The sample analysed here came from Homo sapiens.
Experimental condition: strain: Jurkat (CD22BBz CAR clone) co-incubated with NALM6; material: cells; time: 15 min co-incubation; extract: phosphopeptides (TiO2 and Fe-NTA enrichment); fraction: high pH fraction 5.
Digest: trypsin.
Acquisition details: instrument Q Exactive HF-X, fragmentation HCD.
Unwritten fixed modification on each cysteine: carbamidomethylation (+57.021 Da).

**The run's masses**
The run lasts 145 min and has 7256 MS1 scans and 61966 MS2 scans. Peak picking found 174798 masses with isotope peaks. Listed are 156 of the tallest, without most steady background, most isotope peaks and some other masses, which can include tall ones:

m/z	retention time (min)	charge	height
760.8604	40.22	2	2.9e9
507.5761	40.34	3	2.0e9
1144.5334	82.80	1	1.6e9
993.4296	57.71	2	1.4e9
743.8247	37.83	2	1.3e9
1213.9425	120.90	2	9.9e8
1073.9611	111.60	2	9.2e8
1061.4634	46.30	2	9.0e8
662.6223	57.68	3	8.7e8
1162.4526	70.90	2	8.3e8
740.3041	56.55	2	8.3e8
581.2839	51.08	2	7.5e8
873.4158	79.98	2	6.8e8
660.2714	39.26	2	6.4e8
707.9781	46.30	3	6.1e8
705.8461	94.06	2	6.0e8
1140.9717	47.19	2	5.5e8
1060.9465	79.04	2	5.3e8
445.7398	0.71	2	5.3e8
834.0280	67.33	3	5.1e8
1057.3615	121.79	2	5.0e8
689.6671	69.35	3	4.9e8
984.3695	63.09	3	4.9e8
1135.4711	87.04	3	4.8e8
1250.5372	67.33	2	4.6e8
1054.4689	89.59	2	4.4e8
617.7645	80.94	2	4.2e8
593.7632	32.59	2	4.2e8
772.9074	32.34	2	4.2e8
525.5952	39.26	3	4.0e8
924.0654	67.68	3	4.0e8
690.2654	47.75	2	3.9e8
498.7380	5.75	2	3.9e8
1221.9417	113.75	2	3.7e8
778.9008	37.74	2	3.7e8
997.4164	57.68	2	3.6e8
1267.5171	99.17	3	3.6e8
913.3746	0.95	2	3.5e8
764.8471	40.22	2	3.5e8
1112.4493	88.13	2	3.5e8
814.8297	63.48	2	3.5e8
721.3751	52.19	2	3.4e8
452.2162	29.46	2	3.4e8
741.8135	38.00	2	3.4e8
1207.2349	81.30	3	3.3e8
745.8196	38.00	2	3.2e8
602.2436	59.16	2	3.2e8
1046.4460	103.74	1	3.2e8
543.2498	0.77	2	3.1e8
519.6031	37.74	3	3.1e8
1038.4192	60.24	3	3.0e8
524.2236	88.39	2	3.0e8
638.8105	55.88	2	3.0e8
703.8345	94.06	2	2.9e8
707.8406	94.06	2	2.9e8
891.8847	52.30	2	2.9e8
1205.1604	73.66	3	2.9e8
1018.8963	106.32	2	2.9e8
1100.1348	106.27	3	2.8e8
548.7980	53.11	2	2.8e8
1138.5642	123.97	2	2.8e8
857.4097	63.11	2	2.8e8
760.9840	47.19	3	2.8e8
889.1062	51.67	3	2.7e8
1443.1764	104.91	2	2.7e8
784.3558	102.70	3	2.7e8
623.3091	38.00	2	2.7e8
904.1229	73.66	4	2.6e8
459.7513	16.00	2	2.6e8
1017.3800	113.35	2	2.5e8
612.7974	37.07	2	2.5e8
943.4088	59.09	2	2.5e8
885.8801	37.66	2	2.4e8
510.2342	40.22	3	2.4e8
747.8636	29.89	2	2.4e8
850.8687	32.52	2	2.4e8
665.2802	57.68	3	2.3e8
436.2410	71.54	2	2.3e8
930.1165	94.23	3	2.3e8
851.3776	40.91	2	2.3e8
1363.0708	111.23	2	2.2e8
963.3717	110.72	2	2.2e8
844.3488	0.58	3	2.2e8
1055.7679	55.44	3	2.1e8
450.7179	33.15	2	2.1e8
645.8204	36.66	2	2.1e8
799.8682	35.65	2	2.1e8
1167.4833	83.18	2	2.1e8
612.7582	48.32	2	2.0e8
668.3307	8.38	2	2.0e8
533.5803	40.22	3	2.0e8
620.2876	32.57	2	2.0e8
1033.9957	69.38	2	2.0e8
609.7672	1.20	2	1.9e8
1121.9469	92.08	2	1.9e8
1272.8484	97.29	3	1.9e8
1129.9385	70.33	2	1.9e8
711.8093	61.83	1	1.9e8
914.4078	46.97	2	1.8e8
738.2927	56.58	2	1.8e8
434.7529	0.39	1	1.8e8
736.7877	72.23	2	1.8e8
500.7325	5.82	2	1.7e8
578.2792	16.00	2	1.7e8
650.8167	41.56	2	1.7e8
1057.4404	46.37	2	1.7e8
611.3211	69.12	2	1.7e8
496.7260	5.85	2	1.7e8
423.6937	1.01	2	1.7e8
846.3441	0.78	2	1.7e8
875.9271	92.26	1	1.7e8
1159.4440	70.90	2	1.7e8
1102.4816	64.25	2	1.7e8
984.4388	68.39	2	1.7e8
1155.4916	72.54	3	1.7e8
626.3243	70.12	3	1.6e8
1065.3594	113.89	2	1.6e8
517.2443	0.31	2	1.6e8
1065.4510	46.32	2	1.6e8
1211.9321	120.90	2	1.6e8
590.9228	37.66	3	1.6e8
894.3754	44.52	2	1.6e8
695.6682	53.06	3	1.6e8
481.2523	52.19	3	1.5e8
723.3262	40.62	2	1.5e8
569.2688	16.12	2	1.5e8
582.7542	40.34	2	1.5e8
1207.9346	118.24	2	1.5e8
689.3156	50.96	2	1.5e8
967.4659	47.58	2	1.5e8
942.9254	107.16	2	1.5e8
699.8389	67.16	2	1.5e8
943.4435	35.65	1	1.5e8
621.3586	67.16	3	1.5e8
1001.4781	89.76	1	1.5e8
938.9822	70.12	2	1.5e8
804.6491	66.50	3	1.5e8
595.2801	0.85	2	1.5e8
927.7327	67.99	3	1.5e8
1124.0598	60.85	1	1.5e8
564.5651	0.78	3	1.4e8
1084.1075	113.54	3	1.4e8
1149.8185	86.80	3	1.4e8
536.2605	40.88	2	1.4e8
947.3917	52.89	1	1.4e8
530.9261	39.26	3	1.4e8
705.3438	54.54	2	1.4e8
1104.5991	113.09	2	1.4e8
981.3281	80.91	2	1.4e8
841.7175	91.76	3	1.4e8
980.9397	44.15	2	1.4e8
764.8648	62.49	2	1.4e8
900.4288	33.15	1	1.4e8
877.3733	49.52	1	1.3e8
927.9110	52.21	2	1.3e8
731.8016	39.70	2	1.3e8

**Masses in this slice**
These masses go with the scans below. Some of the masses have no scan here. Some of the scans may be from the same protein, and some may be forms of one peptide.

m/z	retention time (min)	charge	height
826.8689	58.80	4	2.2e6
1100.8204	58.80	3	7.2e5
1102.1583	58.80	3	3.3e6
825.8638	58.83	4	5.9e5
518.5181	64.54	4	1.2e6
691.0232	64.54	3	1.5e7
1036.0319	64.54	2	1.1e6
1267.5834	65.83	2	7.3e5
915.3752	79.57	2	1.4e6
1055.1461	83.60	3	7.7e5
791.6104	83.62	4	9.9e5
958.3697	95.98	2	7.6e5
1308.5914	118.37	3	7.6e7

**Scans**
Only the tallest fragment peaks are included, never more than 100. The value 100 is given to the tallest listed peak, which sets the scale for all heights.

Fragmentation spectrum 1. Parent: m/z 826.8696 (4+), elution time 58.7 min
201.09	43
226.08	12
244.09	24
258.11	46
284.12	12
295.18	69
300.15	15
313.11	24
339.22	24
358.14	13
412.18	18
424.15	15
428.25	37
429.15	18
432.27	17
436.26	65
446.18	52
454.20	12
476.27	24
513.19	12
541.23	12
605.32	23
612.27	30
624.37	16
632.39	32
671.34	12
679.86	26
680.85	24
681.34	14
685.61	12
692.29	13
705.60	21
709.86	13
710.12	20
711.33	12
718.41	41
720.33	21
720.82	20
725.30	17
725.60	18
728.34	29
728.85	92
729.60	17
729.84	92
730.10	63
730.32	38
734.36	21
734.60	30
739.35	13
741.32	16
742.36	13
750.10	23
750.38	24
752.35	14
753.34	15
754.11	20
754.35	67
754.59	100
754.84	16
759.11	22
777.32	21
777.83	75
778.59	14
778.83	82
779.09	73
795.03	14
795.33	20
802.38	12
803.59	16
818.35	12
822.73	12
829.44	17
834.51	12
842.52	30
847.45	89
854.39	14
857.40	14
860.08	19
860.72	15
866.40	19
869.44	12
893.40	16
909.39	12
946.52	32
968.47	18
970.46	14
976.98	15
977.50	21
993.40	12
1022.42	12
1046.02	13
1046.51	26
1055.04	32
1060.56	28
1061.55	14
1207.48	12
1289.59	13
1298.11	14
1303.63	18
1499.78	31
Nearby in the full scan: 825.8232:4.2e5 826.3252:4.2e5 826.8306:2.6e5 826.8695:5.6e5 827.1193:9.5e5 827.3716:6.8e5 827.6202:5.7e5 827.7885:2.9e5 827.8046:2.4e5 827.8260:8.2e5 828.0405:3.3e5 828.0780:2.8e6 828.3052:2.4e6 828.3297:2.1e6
What each peak is: 201.09 b(2) | 258.11 b(3) | 339.22 y(3) | 358.14 internal ENN | 454.20 internal TNHT | 476.27 y(4) | 513.19 b(6)-98 | 605.32 y(5) | 612.27 b(7)-98 | 718.41 y(6) | 741.32 b(8)-98 | 750.38 y(13)(2+) | 802.38 precursor-98(4+) | 822.73 y(22)(3+) | 829.44 y(7)-18 | 847.45 y(7) | 869.44 y(15)(2+) | 946.52 y(8) | 968.47 y(17)-17(2+) | 976.98 y(17)(2+) | 1046.02 y(19)-18(2+) | 1046.51 y(19)-17(2+) | 1055.04 y(19)(2+) | 1060.56 y(9) | 1289.59 y(23)-17(2+) | 1298.11 y(23)(2+) | 1303.63 y(11) | 1499.78 y(13)
Call: AEGAS[Phospho]DVENNEGVTNHTPVNENVELEHSTK[Label:2H(4)]
ID confidence: highly likely
Protein: Nuclear protein MDM1 (MDM1, Q8TC05)

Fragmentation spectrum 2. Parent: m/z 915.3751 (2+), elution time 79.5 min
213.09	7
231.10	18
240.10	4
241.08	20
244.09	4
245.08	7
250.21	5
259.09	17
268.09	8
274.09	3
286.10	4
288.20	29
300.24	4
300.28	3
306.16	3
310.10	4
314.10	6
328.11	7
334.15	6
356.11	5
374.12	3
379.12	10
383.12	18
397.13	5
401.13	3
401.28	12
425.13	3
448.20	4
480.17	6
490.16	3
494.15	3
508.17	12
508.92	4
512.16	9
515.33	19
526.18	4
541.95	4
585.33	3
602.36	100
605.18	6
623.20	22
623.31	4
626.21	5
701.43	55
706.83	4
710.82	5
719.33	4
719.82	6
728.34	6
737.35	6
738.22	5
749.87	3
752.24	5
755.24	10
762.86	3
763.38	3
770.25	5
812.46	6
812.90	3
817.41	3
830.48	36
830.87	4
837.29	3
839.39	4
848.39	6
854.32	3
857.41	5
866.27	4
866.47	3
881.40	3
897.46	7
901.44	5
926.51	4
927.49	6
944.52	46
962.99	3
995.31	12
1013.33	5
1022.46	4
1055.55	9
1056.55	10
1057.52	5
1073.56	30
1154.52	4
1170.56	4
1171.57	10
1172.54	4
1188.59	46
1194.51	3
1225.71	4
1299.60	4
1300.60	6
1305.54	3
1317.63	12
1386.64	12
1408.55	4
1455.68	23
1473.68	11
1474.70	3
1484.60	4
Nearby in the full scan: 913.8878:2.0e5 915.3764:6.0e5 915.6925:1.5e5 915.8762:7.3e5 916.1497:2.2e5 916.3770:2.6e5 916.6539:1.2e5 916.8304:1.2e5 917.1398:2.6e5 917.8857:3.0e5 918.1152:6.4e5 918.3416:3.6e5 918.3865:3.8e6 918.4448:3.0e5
What each peak is: 231.10 a(2) | 241.08 b(2)-18 | 244.09 internal EN | 245.08 internal ED | 259.09 b(2) | 288.20 y(2) | 328.11 b(3)-18 | 356.11 internal EDE-18 | 374.12 internal EDE | 401.28 y(3) | 515.33 y(4) | 585.33 y(5)-17 | 602.36 y(5) | 701.43 y(6) | 737.35 y(13)-98(2+) | 812.46 y(7)-18 | 830.48 y(7) | 926.51 y(8)-18 | 927.49 y(8)-17 | 944.52 y(8) | 1055.55 y(9)-18 | 1056.55 y(9)-18 M+1 | 1073.56 y(9) | 1171.57 y(10)-17 | 1188.59 y(10) | 1300.60 y(11)-17 | 1317.63 y(11) | 1386.64 y(12)-98 | 1473.68 y(13)-98
Call: EESS[Phospho]EDENEVSNILR
ID confidence: more likely than not
Other contenders: EES[Phospho]SEDENEVSNILR (less likely)
Same sequence; the site is what is uncertain.
Protein: OTU domain-containing protein 4 (OTUD4, Q01804)

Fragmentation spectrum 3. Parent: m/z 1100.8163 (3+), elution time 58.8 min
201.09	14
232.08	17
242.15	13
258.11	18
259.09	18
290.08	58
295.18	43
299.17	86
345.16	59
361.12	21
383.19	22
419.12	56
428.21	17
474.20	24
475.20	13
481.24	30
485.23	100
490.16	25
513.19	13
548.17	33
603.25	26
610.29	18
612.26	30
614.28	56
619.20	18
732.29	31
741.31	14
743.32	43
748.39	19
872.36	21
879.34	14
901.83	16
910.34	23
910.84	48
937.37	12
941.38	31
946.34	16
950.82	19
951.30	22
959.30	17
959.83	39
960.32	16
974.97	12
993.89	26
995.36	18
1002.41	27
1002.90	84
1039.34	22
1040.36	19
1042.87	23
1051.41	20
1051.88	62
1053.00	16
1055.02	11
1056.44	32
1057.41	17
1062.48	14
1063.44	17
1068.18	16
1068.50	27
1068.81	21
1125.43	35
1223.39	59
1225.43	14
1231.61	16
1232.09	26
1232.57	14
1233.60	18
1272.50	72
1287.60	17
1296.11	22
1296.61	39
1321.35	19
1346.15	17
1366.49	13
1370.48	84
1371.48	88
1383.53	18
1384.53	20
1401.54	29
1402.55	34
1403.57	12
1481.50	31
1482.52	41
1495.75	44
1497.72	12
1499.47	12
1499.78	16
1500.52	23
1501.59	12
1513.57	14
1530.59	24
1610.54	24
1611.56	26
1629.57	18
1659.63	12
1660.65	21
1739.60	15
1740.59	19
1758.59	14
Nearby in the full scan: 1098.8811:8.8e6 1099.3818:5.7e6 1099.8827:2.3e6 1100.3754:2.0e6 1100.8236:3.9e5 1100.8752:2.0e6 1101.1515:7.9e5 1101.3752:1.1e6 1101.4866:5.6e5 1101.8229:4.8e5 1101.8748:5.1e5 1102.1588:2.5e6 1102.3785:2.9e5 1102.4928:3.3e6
Compared with scan 1, this peptide measures about 4.02 Da lighter. Recurring here: scan 1's b(2) and b(3). Shifted by that mass, divided by the ion's charge: that scan's y(13) to 1495.75, y(13)(2+) to 748.39, y(17)(2+) to 974.97, y(23)(2+) to 1296.11.
What each peak is: 201.09 b(2) | 258.11 b(3) | 513.19 b(6)-98 | 612.26 b(7)-98 | 741.31 b(8)-98 | 748.39 y(13)(2+) | 974.97 y(17)(2+) | 1053.00 y(19)(2+) | 1287.60 y(23)-17(2+) | 1296.11 y(23)(2+) | 1296.61 y(23)(2+) M+1 | 1495.75 y(13)
Call: AEGAS[Phospho]DVENNEGVTNHTPVNENVELEHSTK
ID confidence: highly likely
Protein: Nuclear protein MDM1 (MDM1, Q8TC05)

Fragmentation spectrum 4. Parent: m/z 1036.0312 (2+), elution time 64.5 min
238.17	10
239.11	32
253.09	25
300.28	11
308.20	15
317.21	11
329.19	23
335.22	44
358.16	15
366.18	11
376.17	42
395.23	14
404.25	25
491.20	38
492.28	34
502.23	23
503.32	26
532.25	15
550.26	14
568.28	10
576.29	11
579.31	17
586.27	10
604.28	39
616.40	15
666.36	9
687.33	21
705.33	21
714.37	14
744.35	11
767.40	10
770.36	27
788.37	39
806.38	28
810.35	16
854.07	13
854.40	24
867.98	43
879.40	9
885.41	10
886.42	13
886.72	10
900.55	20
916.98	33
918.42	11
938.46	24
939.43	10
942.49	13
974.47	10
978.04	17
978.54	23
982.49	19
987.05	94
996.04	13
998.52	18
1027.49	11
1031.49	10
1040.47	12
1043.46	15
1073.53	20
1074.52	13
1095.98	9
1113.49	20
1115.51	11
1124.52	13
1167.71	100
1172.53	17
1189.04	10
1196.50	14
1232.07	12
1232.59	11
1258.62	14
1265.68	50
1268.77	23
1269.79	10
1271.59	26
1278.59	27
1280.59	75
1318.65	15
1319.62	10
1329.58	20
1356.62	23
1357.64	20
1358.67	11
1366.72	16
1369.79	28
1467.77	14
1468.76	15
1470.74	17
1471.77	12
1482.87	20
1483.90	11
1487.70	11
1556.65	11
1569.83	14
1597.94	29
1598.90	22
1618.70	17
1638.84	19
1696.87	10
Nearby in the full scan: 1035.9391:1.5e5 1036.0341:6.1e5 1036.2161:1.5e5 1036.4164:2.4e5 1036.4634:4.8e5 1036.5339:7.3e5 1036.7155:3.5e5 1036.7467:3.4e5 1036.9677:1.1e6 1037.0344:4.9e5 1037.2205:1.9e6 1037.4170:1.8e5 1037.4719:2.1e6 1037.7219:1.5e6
What each peak is: 238.17 y(2) | 239.11 b(2) | 253.09 internal HD | 317.21 y(3)-18 | 335.22 y(3) | 358.16 b(3)-18 | 366.18 internal HDL | 376.17 b(3) | 404.25 y(4)-98 | 491.20 b(4) | 502.23 y(4) | 503.32 y(5)-98 | 576.29 a(5) | 586.27 b(5)-18 | 604.28 b(5) | 616.40 y(6)-98 | 687.33 b(6)-18 | 705.33 b(6) | 714.37 y(6) | 788.37 b(7)-18 | 806.38 b(7) | 867.98 y(18)-98(2+) | 885.41 b(8)-18 | 900.55 y(10)-98 | 916.98 y(18)(2+) | 974.47 b(9) | 987.05 precursor-98(2+) | 998.52 y(10) | 1073.53 b(10) | 1167.71 y(13)-98 | 1258.62 b(13) | 1265.68 y(13) | 1366.72 y(14) | 1369.79 y(15)-98 | 1467.77 y(15) | 1482.87 y(16)-98 | 1569.83 b(16)
Call: THHDLTTPAVGGAVLVS[Phospho]PSK[Label:2H(4)]
ID confidence: almost certain
Protein: Nuclear protein MDM1 (MDM1, Q8TC05)

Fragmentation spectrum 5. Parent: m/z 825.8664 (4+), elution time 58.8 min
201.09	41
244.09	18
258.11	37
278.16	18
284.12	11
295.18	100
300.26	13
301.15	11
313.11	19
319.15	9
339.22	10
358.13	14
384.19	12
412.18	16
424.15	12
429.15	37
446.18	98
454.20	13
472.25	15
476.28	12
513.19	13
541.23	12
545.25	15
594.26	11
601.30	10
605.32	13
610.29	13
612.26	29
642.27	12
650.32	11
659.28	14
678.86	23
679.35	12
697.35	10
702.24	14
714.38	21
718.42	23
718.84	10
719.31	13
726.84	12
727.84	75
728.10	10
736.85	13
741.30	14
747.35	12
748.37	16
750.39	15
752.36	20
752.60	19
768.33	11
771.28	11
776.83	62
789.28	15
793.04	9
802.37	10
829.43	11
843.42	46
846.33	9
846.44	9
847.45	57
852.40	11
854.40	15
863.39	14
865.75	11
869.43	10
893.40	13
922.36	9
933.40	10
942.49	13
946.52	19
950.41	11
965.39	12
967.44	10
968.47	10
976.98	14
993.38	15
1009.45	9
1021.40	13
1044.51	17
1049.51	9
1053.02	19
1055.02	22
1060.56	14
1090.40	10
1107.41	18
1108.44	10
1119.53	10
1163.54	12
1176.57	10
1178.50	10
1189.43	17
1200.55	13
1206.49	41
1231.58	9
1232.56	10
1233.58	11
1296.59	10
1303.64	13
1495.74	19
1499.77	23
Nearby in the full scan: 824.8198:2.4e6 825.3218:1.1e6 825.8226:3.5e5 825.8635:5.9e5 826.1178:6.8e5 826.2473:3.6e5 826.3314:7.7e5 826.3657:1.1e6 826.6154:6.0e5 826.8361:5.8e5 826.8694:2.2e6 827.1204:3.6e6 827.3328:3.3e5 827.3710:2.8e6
Same neutral mass as scan 3, at another charge and at about the same time. The peaks in common include that scan's b(2), b(3), y(13), y(13)(2+) and y(19)(2+).
What each peak is: 201.09 b(2) | 258.11 b(3) | 301.15 y(5)(2+) | 358.13 internal ENN | 454.20 internal TNHT | 472.25 y(4) | 513.19 b(6)-98 | 601.30 y(5) | 612.26 b(7)-98 | 650.32 y(11)(2+) | 697.35 y(6)-17 | 714.38 y(6) | 741.30 b(8)-98 | 748.37 y(13)(2+) | 843.42 y(7) | 942.49 y(8) | 1009.45 b(20)-98(2+) | 1044.51 y(19)-17(2+) | 1053.02 y(19)(2+) | 1231.58 y(22)(2+) | 1495.74 y(13)
Call: AEGAS[Phospho]DVENNEGVTNHTPVNENVELEHSTK
ID confidence: highly likely
Protein: Nuclear protein MDM1 (MDM1, Q8TC05)

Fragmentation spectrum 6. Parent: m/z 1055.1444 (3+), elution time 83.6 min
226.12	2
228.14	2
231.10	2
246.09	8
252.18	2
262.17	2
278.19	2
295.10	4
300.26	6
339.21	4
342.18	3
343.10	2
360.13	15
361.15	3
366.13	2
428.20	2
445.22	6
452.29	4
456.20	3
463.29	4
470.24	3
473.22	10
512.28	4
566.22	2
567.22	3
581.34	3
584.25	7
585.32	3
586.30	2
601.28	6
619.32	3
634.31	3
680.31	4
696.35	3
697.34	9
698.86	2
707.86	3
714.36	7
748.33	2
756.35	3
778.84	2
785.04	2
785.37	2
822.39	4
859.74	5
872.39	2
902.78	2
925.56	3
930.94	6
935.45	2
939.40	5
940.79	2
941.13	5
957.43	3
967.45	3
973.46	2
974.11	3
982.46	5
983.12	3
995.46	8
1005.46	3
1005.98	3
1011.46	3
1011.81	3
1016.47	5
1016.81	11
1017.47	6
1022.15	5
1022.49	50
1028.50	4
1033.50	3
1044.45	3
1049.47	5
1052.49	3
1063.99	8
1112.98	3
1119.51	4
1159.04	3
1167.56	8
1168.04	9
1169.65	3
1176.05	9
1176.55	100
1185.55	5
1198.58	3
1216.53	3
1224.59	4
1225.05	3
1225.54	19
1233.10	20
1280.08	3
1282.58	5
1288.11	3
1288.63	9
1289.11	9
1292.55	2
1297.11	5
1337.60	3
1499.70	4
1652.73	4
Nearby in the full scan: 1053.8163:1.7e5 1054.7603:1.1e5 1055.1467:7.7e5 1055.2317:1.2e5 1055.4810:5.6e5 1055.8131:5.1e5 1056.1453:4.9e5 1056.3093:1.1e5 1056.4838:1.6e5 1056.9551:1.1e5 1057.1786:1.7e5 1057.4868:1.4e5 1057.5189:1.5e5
What each peak is: 226.12 internal PQ | 228.14 internal NL | 246.09 b(2) | 252.18 y(2) | 339.21 y(3) | 342.18 internal NNL | 343.10 b(3)-17 | 360.13 b(3) | 445.22 a(4) | 452.29 y(4) | 456.20 b(4)-17 | 463.29 y(8)-98(2+) | 470.24 internal NNLQ | 473.22 b(4) | 512.28 y(8)(2+) | 581.34 y(5) | 584.25 b(5)-17 | 585.32 y(10)-98(2+) | 601.28 b(5) | 634.31 y(10)(2+) | 696.35 b(6)-18 | 697.34 b(6)-17 | 714.36 b(6) | 748.33 y(6) | 756.35 y(12)(2+) | 925.56 y(8)-98 | 930.94 y(16)-98(2+) | 995.46 y(17)-98(2+) | 1011.46 y(25)(3+) | 1022.49 precursor-98(3+) | 1044.45 y(17)(2+) | 1049.47 precursor-17(3+) | 1063.99 y(18)-98(2+) | 1112.98 y(18)(2+) | 1169.65 y(10)-98 | 1176.55 y(20)-98(2+) | 1216.53 y(20)-18(2+) | 1225.54 y(20)(2+) | 1233.10 y(21)-98(2+) | 1297.11 y(22)-98(2+) | 1337.60 y(22)-17(2+) | 1652.73 b(14)
Call: MNNLQLPQHEAFNDEDEDR[Label:13C(6)]LS[Phospho]EISAR[Label:13C(6)]
ID confidence: almost certain
Protein: Nuclear protein MDM1 (MDM1, Q8TC05)

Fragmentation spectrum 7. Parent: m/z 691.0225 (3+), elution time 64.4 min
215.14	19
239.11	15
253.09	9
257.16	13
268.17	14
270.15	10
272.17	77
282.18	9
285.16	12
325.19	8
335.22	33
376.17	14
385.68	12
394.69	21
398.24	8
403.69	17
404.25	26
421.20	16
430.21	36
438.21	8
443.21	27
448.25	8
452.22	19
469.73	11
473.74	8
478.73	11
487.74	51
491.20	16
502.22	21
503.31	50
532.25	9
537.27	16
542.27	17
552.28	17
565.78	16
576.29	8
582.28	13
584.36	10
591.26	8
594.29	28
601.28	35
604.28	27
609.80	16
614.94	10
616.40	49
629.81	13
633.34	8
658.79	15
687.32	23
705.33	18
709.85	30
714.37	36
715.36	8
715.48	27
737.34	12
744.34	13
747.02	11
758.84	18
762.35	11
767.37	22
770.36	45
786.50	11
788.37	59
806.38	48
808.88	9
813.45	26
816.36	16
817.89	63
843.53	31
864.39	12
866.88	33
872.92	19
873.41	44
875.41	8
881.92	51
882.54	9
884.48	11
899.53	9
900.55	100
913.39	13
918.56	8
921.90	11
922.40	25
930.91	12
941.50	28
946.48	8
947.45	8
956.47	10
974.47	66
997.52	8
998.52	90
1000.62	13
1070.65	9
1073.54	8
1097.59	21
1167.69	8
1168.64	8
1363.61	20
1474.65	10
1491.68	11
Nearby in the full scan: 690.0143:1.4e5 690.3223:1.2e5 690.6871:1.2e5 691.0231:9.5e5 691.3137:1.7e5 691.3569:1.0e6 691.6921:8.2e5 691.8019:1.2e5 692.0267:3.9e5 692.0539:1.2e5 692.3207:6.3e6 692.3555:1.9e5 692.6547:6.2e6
The same neutral mass as scan 4, at another charge and at about the same time. Shared peaks include scan 4's b(6), b(7), b(9), b(10), y(3), y(4), y(6) and y(10).
What each peak is: 215.14 internal LT | 239.11 b(2) | 253.09 internal HD | 268.17 internal PAV | 270.15 internal TPA | 285.16 internal AVGG | 325.19 internal PAVG | 335.22 y(3) | 376.17 b(3) | 394.69 b(7)-18(2+) | 403.69 b(7)(2+) | 404.25 y(4)-98 | 443.21 b(8)-18(2+) | 452.22 b(8)(2+) | 478.73 b(9)-18(2+) | 487.74 b(9)(2+) | 491.20 b(4) | 502.22 y(4) | 503.31 y(5)-98 | 537.27 b(10)(2+) | 565.78 b(11)(2+) | 576.29 a(5) | 584.36 y(13)-98(2+) | 594.29 b(12)(2+) | 604.28 b(5) | 616.40 y(6)-98 | 629.81 b(13)(2+) | 633.34 y(13)(2+) | 687.32 b(6)-18 | 705.33 b(6) | 714.37 y(6) | 786.50 y(8)-98 | 788.37 b(7)-18 | 806.38 b(7) | 813.45 y(7) | 843.53 y(9)-98 | 884.48 y(8) | 900.55 y(10)-98 | 941.50 y(9) | 946.48 a(9) | 956.47 b(9)-18 | 974.47 b(9) | 998.52 y(10) | 1070.65 y(12)-98 | 1073.54 b(10) | 1097.59 y(11)
Call: THHDLTTPAVGGAVLVS[Phospho]PSK[Label:2H(4)]
ID confidence: highly likely
Protein: Nuclear protein MDM1 (MDM1, Q8TC05)

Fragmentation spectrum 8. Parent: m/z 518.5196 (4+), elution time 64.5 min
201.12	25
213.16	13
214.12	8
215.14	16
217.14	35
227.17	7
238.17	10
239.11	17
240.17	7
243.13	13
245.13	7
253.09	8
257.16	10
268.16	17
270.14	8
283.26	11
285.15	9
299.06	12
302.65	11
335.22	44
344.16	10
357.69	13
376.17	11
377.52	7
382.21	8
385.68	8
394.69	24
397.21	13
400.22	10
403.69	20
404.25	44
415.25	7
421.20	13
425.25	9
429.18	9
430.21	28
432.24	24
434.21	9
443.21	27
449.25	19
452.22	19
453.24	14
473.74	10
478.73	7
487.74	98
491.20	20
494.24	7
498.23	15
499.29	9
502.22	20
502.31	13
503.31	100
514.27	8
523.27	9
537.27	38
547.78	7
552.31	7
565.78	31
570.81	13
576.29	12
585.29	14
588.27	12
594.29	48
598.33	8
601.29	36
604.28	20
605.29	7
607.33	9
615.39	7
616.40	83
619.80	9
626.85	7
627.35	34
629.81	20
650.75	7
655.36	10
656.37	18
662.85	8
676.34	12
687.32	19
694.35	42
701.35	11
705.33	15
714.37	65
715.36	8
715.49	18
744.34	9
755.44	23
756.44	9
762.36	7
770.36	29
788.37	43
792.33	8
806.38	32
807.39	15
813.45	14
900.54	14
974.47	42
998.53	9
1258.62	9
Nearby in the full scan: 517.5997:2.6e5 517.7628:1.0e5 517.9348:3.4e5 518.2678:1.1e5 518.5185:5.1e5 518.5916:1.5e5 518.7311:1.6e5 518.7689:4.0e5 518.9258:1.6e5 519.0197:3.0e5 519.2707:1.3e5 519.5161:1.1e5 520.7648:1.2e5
The same neutral mass as scan 4, at another charge and at about the same time. Recurring here: that scan's b(7), b(9), b(13), y(2), y(3), y(4), y(6) and y(10).
What each peak is: 213.16 internal VL | 214.12 internal VGG | 215.14 internal LT | 238.17 y(2) | 239.11 b(2) | 253.09 internal HD | 268.16 internal PAV | 270.14 internal TPA | 285.15 internal AVGG | 302.65 b(5)(2+) | 335.22 y(3) | 344.16 b(6)-18(2+) | 357.69 y(6)(2+) | 376.17 b(3) | 377.52 b(11)(3+) | 382.21 internal PAVGG | 394.69 b(7)-18(2+) | 403.69 b(7)(2+) | 404.25 y(4)-98 | 443.21 b(8)-18(2+) | 452.22 b(8)(2+) | 453.24 internal PAVGGA | 478.73 b(9)-18(2+) | 487.74 b(9)(2+) | 491.20 b(4) | 502.22 y(4) | 503.31 y(5)-98 | 537.27 b(10)(2+) | 565.78 b(11)(2+) | 576.29 a(5) | 585.29 b(12)-18(2+) | 594.29 b(12)(2+) | 601.29 y(5) | 604.28 b(5) | 616.40 y(6)-98 | 629.81 b(13)(2+) | 687.32 b(6)-18 | 705.33 b(6) | 714.37 y(6) | 788.37 b(7)-18 | 806.38 b(7) | 813.45 y(7) | 900.54 y(10)-98 | 974.47 b(9) | 998.53 y(10) | 1258.62 b(13)
Call: THHDLTTPAVGGAVLVS[Phospho]PSK[Label:2H(4)]
ID confidence: almost certain
Protein: Nuclear protein MDM1 (MDM1, Q8TC05)

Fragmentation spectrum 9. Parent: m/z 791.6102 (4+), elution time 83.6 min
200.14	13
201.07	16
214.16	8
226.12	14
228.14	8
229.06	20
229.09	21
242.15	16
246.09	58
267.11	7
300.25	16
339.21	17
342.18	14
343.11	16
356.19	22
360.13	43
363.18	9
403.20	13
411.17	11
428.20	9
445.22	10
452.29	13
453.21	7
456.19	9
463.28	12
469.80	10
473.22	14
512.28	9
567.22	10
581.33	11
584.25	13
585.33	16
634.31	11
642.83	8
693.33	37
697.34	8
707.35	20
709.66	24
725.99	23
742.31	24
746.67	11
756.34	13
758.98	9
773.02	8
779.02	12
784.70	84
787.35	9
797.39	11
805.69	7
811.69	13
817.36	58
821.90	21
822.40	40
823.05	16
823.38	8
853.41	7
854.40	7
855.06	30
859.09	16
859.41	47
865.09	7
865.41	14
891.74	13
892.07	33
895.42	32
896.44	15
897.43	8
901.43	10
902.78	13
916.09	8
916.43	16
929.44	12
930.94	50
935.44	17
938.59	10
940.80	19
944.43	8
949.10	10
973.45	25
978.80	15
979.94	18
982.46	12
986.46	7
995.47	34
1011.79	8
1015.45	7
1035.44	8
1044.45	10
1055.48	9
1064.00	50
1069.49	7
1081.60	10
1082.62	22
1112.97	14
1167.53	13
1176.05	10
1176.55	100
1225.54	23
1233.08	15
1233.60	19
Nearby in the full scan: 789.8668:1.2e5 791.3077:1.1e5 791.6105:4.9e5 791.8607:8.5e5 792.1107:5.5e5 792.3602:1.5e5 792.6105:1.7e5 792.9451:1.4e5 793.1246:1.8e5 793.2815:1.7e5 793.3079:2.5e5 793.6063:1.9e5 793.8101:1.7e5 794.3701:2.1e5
Same neutral mass as scan 6, in a different charge state and at about the same time. Shared peaks include scan 6's y(4), y(5), y(8)(2+), y(10)(2+), y(12)(2+), y(17)(2+), y(18)(2+) and y(20)(2+).
What each peak is: 200.14 internal NL-28 | 214.16 internal LQ-28 | 226.12 internal PQ | 228.14 internal NL | 229.06 b(2)-17 | 242.15 internal LQ | 246.09 b(2) | 267.11 internal HE | 339.21 y(3) | 342.18 internal NNL | 343.11 b(3)-17 | 356.19 internal NLQ | 360.13 b(3) | 363.18 internal PQH | 445.22 a(4) | 452.29 y(4) | 456.19 b(4)-17 | 463.28 y(8)-98(2+) | 473.22 b(4) | 512.28 y(8)(2+) | 581.33 y(5) | 584.25 b(5)-17 | 585.33 y(10)-98(2+) | 634.31 y(10)(2+) | 642.83 y(11)-98(2+) | 697.34 b(6)-17 | 707.35 y(12)-98(2+) | 742.31 y(18)(3+) | 756.34 y(12)(2+) | 787.35 precursor-17(4+) | 817.36 y(20)(3+) | 821.90 y(14)-98(2+) | 822.40 y(14)-98(2+) M+1 | 855.06 y(21)(3+) | 895.42 y(15)-98(2+) | 930.94 y(16)-98(2+) | 935.44 y(23)(3+) | 944.43 y(15)(2+) | 973.45 y(24)(3+) | 979.94 y(16)(2+) | 995.47 y(17)-98(2+) | 1035.44 y(17)-18(2+) | 1044.45 y(17)(2+) | 1064.00 y(18)-98(2+) | 1112.97 y(18)(2+) | 1176.55 y(20)-98(2+) | 1225.54 y(20)(2+) | 1233.08 y(21)-98(2+)
Call: MNNLQLPQHEAFNDEDEDR[Label:13C(6)]LS[Phospho]EISAR[Label:13C(6)]
ID confidence: almost certain
Protein: Nuclear protein MDM1 (MDM1, Q8TC05)

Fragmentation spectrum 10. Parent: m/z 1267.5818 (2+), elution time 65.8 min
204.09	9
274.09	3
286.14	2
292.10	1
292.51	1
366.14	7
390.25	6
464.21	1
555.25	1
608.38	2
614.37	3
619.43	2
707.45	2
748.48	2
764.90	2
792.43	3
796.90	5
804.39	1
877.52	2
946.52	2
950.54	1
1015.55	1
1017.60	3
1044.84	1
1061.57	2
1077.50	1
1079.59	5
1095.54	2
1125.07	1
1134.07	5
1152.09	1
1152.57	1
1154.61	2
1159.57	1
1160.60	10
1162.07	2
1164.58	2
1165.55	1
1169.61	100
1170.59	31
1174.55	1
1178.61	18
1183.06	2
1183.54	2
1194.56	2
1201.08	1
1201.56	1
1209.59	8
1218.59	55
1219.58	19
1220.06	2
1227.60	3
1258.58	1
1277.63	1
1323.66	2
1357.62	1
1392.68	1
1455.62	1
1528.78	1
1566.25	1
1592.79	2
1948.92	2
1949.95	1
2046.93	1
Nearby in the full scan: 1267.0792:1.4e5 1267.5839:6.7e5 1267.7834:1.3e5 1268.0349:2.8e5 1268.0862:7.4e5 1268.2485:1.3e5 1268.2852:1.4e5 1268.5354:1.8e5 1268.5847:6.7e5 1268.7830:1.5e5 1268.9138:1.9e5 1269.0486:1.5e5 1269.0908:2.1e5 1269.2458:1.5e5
What each peak is: 390.25 b(3) | 608.38 y(5) | 619.43 b(5) | 707.45 y(6) | 748.48 b(6) | 877.52 b(7) | 950.54 y(8) | 1061.57 y(9)-18 | 1079.59 y(9) | 1218.59 precursor-98(2+) | 1258.58 precursor-18(2+) | 1323.66 y(11) | 1357.62 b(11)-98 | 1392.68 y(12)-98 | 2046.93 y(17)-98
Call: VQR[Label:13C(6)]PK[Label:2H(4)]EES[Phospho]S[Phospho]EDENEVSNILR[Label:13C(6)]
ID confidence: almost certain
Protein: OTU domain-containing protein 4 (OTUD4, Q01804)

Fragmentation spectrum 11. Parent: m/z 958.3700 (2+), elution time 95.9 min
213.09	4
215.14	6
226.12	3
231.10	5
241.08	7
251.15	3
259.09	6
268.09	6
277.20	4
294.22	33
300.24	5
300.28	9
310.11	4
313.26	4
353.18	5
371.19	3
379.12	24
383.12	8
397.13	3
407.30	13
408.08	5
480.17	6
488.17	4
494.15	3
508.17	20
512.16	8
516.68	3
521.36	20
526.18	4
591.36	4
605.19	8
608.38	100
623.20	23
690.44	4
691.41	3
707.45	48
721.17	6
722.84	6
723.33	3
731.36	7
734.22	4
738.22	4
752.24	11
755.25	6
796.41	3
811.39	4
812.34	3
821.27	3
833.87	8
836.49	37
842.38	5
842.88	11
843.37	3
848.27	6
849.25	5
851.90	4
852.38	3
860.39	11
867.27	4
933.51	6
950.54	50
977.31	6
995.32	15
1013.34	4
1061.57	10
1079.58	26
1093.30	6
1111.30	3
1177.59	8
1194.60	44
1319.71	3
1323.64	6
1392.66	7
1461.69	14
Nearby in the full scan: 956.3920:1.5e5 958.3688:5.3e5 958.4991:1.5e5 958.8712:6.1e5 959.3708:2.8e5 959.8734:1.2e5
Compared with scan 10, the neutral mass is about 618.42 Da lighter. Recurring here: that scan's y(5), y(6), y(8), y(9) and y(11). Shifted by that mass: that scan's b(7) to 259.09 (b(2) here).
What each peak is: 231.10 a(2) | 241.08 b(2)-18 | 259.09 b(2) | 277.20 y(2)-17 | 294.22 y(2) | 407.30 y(3) | 408.08 b(3)-18 | 521.36 y(4) | 591.36 y(5)-17 | 608.38 y(5) | 707.45 y(6) | 836.49 y(7) | 933.51 y(8)-17 | 950.54 y(8) | 1061.57 y(9)-18 | 1079.58 y(9) | 1111.30 b(9)-98 | 1177.59 y(10)-17 | 1194.60 y(10) | 1323.64 y(11) | 1392.66 y(12)-98
Call: EES[Phospho]S[Phospho]EDENEVSNILR[Label:13C(6)]
ID confidence: almost certain
Protein: OTU domain-containing protein 4 (OTUD4, Q01804)

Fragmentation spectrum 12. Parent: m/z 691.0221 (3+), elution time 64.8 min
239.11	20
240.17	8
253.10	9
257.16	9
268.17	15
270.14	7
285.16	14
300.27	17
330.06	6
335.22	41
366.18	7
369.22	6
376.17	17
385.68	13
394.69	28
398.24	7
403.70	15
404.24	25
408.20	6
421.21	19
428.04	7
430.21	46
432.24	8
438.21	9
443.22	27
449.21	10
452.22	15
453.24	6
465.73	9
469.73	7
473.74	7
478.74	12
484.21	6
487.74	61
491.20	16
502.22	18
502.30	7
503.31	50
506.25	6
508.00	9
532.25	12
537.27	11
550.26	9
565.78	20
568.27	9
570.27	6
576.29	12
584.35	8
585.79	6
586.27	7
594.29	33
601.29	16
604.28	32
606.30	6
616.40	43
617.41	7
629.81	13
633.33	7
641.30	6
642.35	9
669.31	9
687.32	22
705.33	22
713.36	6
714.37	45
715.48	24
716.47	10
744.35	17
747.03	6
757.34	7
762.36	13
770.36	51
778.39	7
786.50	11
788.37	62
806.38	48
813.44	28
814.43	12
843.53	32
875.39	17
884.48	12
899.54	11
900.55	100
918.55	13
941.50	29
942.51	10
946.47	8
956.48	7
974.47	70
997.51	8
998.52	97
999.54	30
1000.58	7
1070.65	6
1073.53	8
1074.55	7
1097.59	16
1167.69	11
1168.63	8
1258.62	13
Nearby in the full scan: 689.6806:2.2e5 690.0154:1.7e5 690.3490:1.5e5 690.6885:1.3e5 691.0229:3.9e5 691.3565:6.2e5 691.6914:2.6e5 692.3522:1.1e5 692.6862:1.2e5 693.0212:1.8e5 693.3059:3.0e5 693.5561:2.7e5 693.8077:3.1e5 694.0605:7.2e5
The same precursor as scan 7 and at about the same time. Recurring here: scan 7's y(3), y(4), y(6), y(7), y(8), y(9), y(10) and y(11).
What each peak is: 239.11 b(2) | 268.17 internal PAV | 270.14 internal TPA | 285.16 internal AVGG | 335.22 y(3) | 366.18 internal HDL | 376.17 b(3) | 394.69 b(7)-18(2+) | 403.70 b(7)(2+) | 404.24 y(4)-98 | 443.22 b(8)-18(2+) | 452.22 b(8)(2+) | 478.74 b(9)-18(2+) | 484.21 y(4)-18 | 487.74 b(9)(2+) | 491.20 b(4) | 502.22 y(4) | 503.31 y(5)-98 | 537.27 b(10)(2+) | 565.78 b(11)(2+) | 576.29 a(5) | 584.35 y(13)-98(2+) | 586.27 b(5)-18 | 594.29 b(12)(2+) | 601.29 y(5) | 604.28 b(5) | 616.40 y(6)-98 | 629.81 b(13)(2+) | 687.32 b(6)-18 | 705.33 b(6) | 714.37 y(6) | 786.50 y(8)-98 | 788.37 b(7)-18 | 806.38 b(7) | 813.44 y(7) | 843.53 y(9)-98 | 884.48 y(8) | 900.55 y(10)-98 | 941.50 y(9) | 946.47 a(9) | 974.47 b(9) | 998.52 y(10) | 1070.65 y(12)-98 | 1073.53 b(10) | 1097.59 y(11) | 1167.69 y(13)-98 | 1168.63 y(12) | 1258.62 b(13)
Call: THHDLTTPAVGGAVLVS[Phospho]PSK[Label:2H(4)]
ID confidence: highly likely
Protein: Nuclear protein MDM1 (MDM1, Q8TC05)

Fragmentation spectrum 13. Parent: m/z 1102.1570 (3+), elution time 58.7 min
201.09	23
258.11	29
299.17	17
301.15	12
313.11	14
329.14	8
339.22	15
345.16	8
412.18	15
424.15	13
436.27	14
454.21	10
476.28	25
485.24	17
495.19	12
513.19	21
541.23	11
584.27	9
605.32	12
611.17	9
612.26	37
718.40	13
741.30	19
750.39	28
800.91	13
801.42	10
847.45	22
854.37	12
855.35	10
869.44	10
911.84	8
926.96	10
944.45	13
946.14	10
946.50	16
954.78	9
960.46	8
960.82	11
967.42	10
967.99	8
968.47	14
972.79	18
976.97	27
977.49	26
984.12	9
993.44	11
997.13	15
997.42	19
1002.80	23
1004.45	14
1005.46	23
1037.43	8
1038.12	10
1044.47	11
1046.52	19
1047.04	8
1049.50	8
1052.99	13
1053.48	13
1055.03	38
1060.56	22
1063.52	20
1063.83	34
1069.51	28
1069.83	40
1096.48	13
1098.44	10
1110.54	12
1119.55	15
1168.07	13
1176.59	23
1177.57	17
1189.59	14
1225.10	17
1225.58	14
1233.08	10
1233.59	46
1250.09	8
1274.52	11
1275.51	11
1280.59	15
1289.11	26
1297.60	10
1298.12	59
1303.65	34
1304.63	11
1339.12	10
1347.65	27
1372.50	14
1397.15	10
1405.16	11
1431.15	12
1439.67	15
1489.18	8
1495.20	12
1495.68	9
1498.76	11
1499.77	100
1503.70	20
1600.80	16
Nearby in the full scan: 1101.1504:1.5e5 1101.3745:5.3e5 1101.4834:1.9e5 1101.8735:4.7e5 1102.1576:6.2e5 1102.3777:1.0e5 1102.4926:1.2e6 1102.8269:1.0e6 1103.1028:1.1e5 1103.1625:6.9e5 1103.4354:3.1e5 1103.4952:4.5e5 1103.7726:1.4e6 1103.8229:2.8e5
Same neutral mass as scan 1, in a different charge state and at about the same time. Shared peaks include that scan's y(9), y(11), y(13), y(13)(2+), y(15)(2+), y(17)(2+), y(19)(2+) and y(23)(2+).
What each peak is: 201.09 b(2) | 258.11 b(3) | 301.15 a(4) | 329.14 b(4) | 339.22 y(3) | 454.21 internal TNHT | 476.28 y(4) | 513.19 b(6)-98 | 605.32 y(5) | 611.17 b(6) | 612.26 b(7)-98 | 718.40 y(6) | 741.30 b(8)-98 | 750.39 y(13)(2+) | 800.91 y(14)(2+) | 847.45 y(7) | 854.37 b(17)-98(2+) | 855.35 b(9)-98 | 869.44 y(15)(2+) | 946.50 y(8) | 967.99 y(17)-18(2+) | 968.47 y(17)-17(2+) | 976.97 y(17)(2+) | 1046.52 y(19)-17(2+) | 1055.03 y(19)(2+) | 1060.56 y(9) | 1069.51 precursor-98(3+) | 1096.48 precursor-17(3+) | 1098.44 b(11)-98 | 1110.54 y(20)-18(2+) | 1119.55 y(20)(2+) | 1168.07 y(21)-17(2+) | 1176.59 y(21)(2+) | 1189.59 y(10) | 1225.10 y(22)-17(2+) | 1233.59 y(22)(2+) | 1289.11 y(23)-18(2+) | 1298.12 y(23)(2+) | 1303.65 y(11) | 1339.12 y(24)-17(2+) | 1347.65 y(24)(2+) | 1405.16 y(25)(2+) | 1439.67 y(26)-98(2+) | 1499.77 y(13) | 1503.70 y(28)-98(2+) | 1600.80 y(14)
Call: AEGAS[Phospho]DVENNEGVTNHTPVNENVELEHSTK[Label:2H(4)]
ID confidence: almost certain
Protein: Nuclear protein MDM1 (MDM1, Q8TC05)

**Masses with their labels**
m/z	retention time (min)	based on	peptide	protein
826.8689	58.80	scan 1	AEGAS[Phospho]DVENNEGVTNHTPVNENVELEHSTK[Label:2H(4)]	MDM1
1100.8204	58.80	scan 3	AEGAS[Phospho]DVENNEGVTNHTPVNENVELEHSTK	MDM1
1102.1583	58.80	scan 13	AEGAS[Phospho]DVENNEGVTNHTPVNENVELEHSTK[Label:2H(4)]	MDM1
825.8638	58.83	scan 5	AEGAS[Phospho]DVENNEGVTNHTPVNENVELEHSTK	MDM1
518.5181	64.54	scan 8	THHDLTTPAVGGAVLVS[Phospho]PSK[Label:2H(4)]	MDM1
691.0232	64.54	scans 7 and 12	THHDLTTPAVGGAVLVS[Phospho]PSK[Label:2H(4)]	MDM1
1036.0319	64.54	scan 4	THHDLTTPAVGGAVLVS[Phospho]PSK[Label:2H(4)]	MDM1
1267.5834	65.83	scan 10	VQR[Label:13C(6)]PK[Label:2H(4)]EES[Phospho]S[Phospho]EDENEVSNILR[Label:13C(6)]	OTUD4
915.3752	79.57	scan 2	EESS[Phospho]EDENEVSNILR (site uncertain)	OTUD4
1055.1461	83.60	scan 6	MNNLQLPQHEAFNDEDEDR[Label:13C(6)]LS[Phospho]EISAR[Label:13C(6)]	MDM1
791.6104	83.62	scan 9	MNNLQLPQHEAFNDEDEDR[Label:13C(6)]LS[Phospho]EISAR[Label:13C(6)]	MDM1
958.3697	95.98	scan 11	EES[Phospho]S[Phospho]EDENEVSNILR[Label:13C(6)]	OTUD4
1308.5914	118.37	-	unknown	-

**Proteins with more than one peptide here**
- Scans 1, 3, 4, 5, 6, 7, 8, 9, 12 and 13: 3 peptides of Nuclear protein MDM1 (MDM1, Q8TC05). These scans cover residues 128-157, 527-546 and 663-688 of its 714 residues.
- Scans 2, 10 and 11: 2 peptides of OTU domain-containing protein 4 (OTUD4, Q01804). These scans cover residues 1016-1035 of its 1114 residues.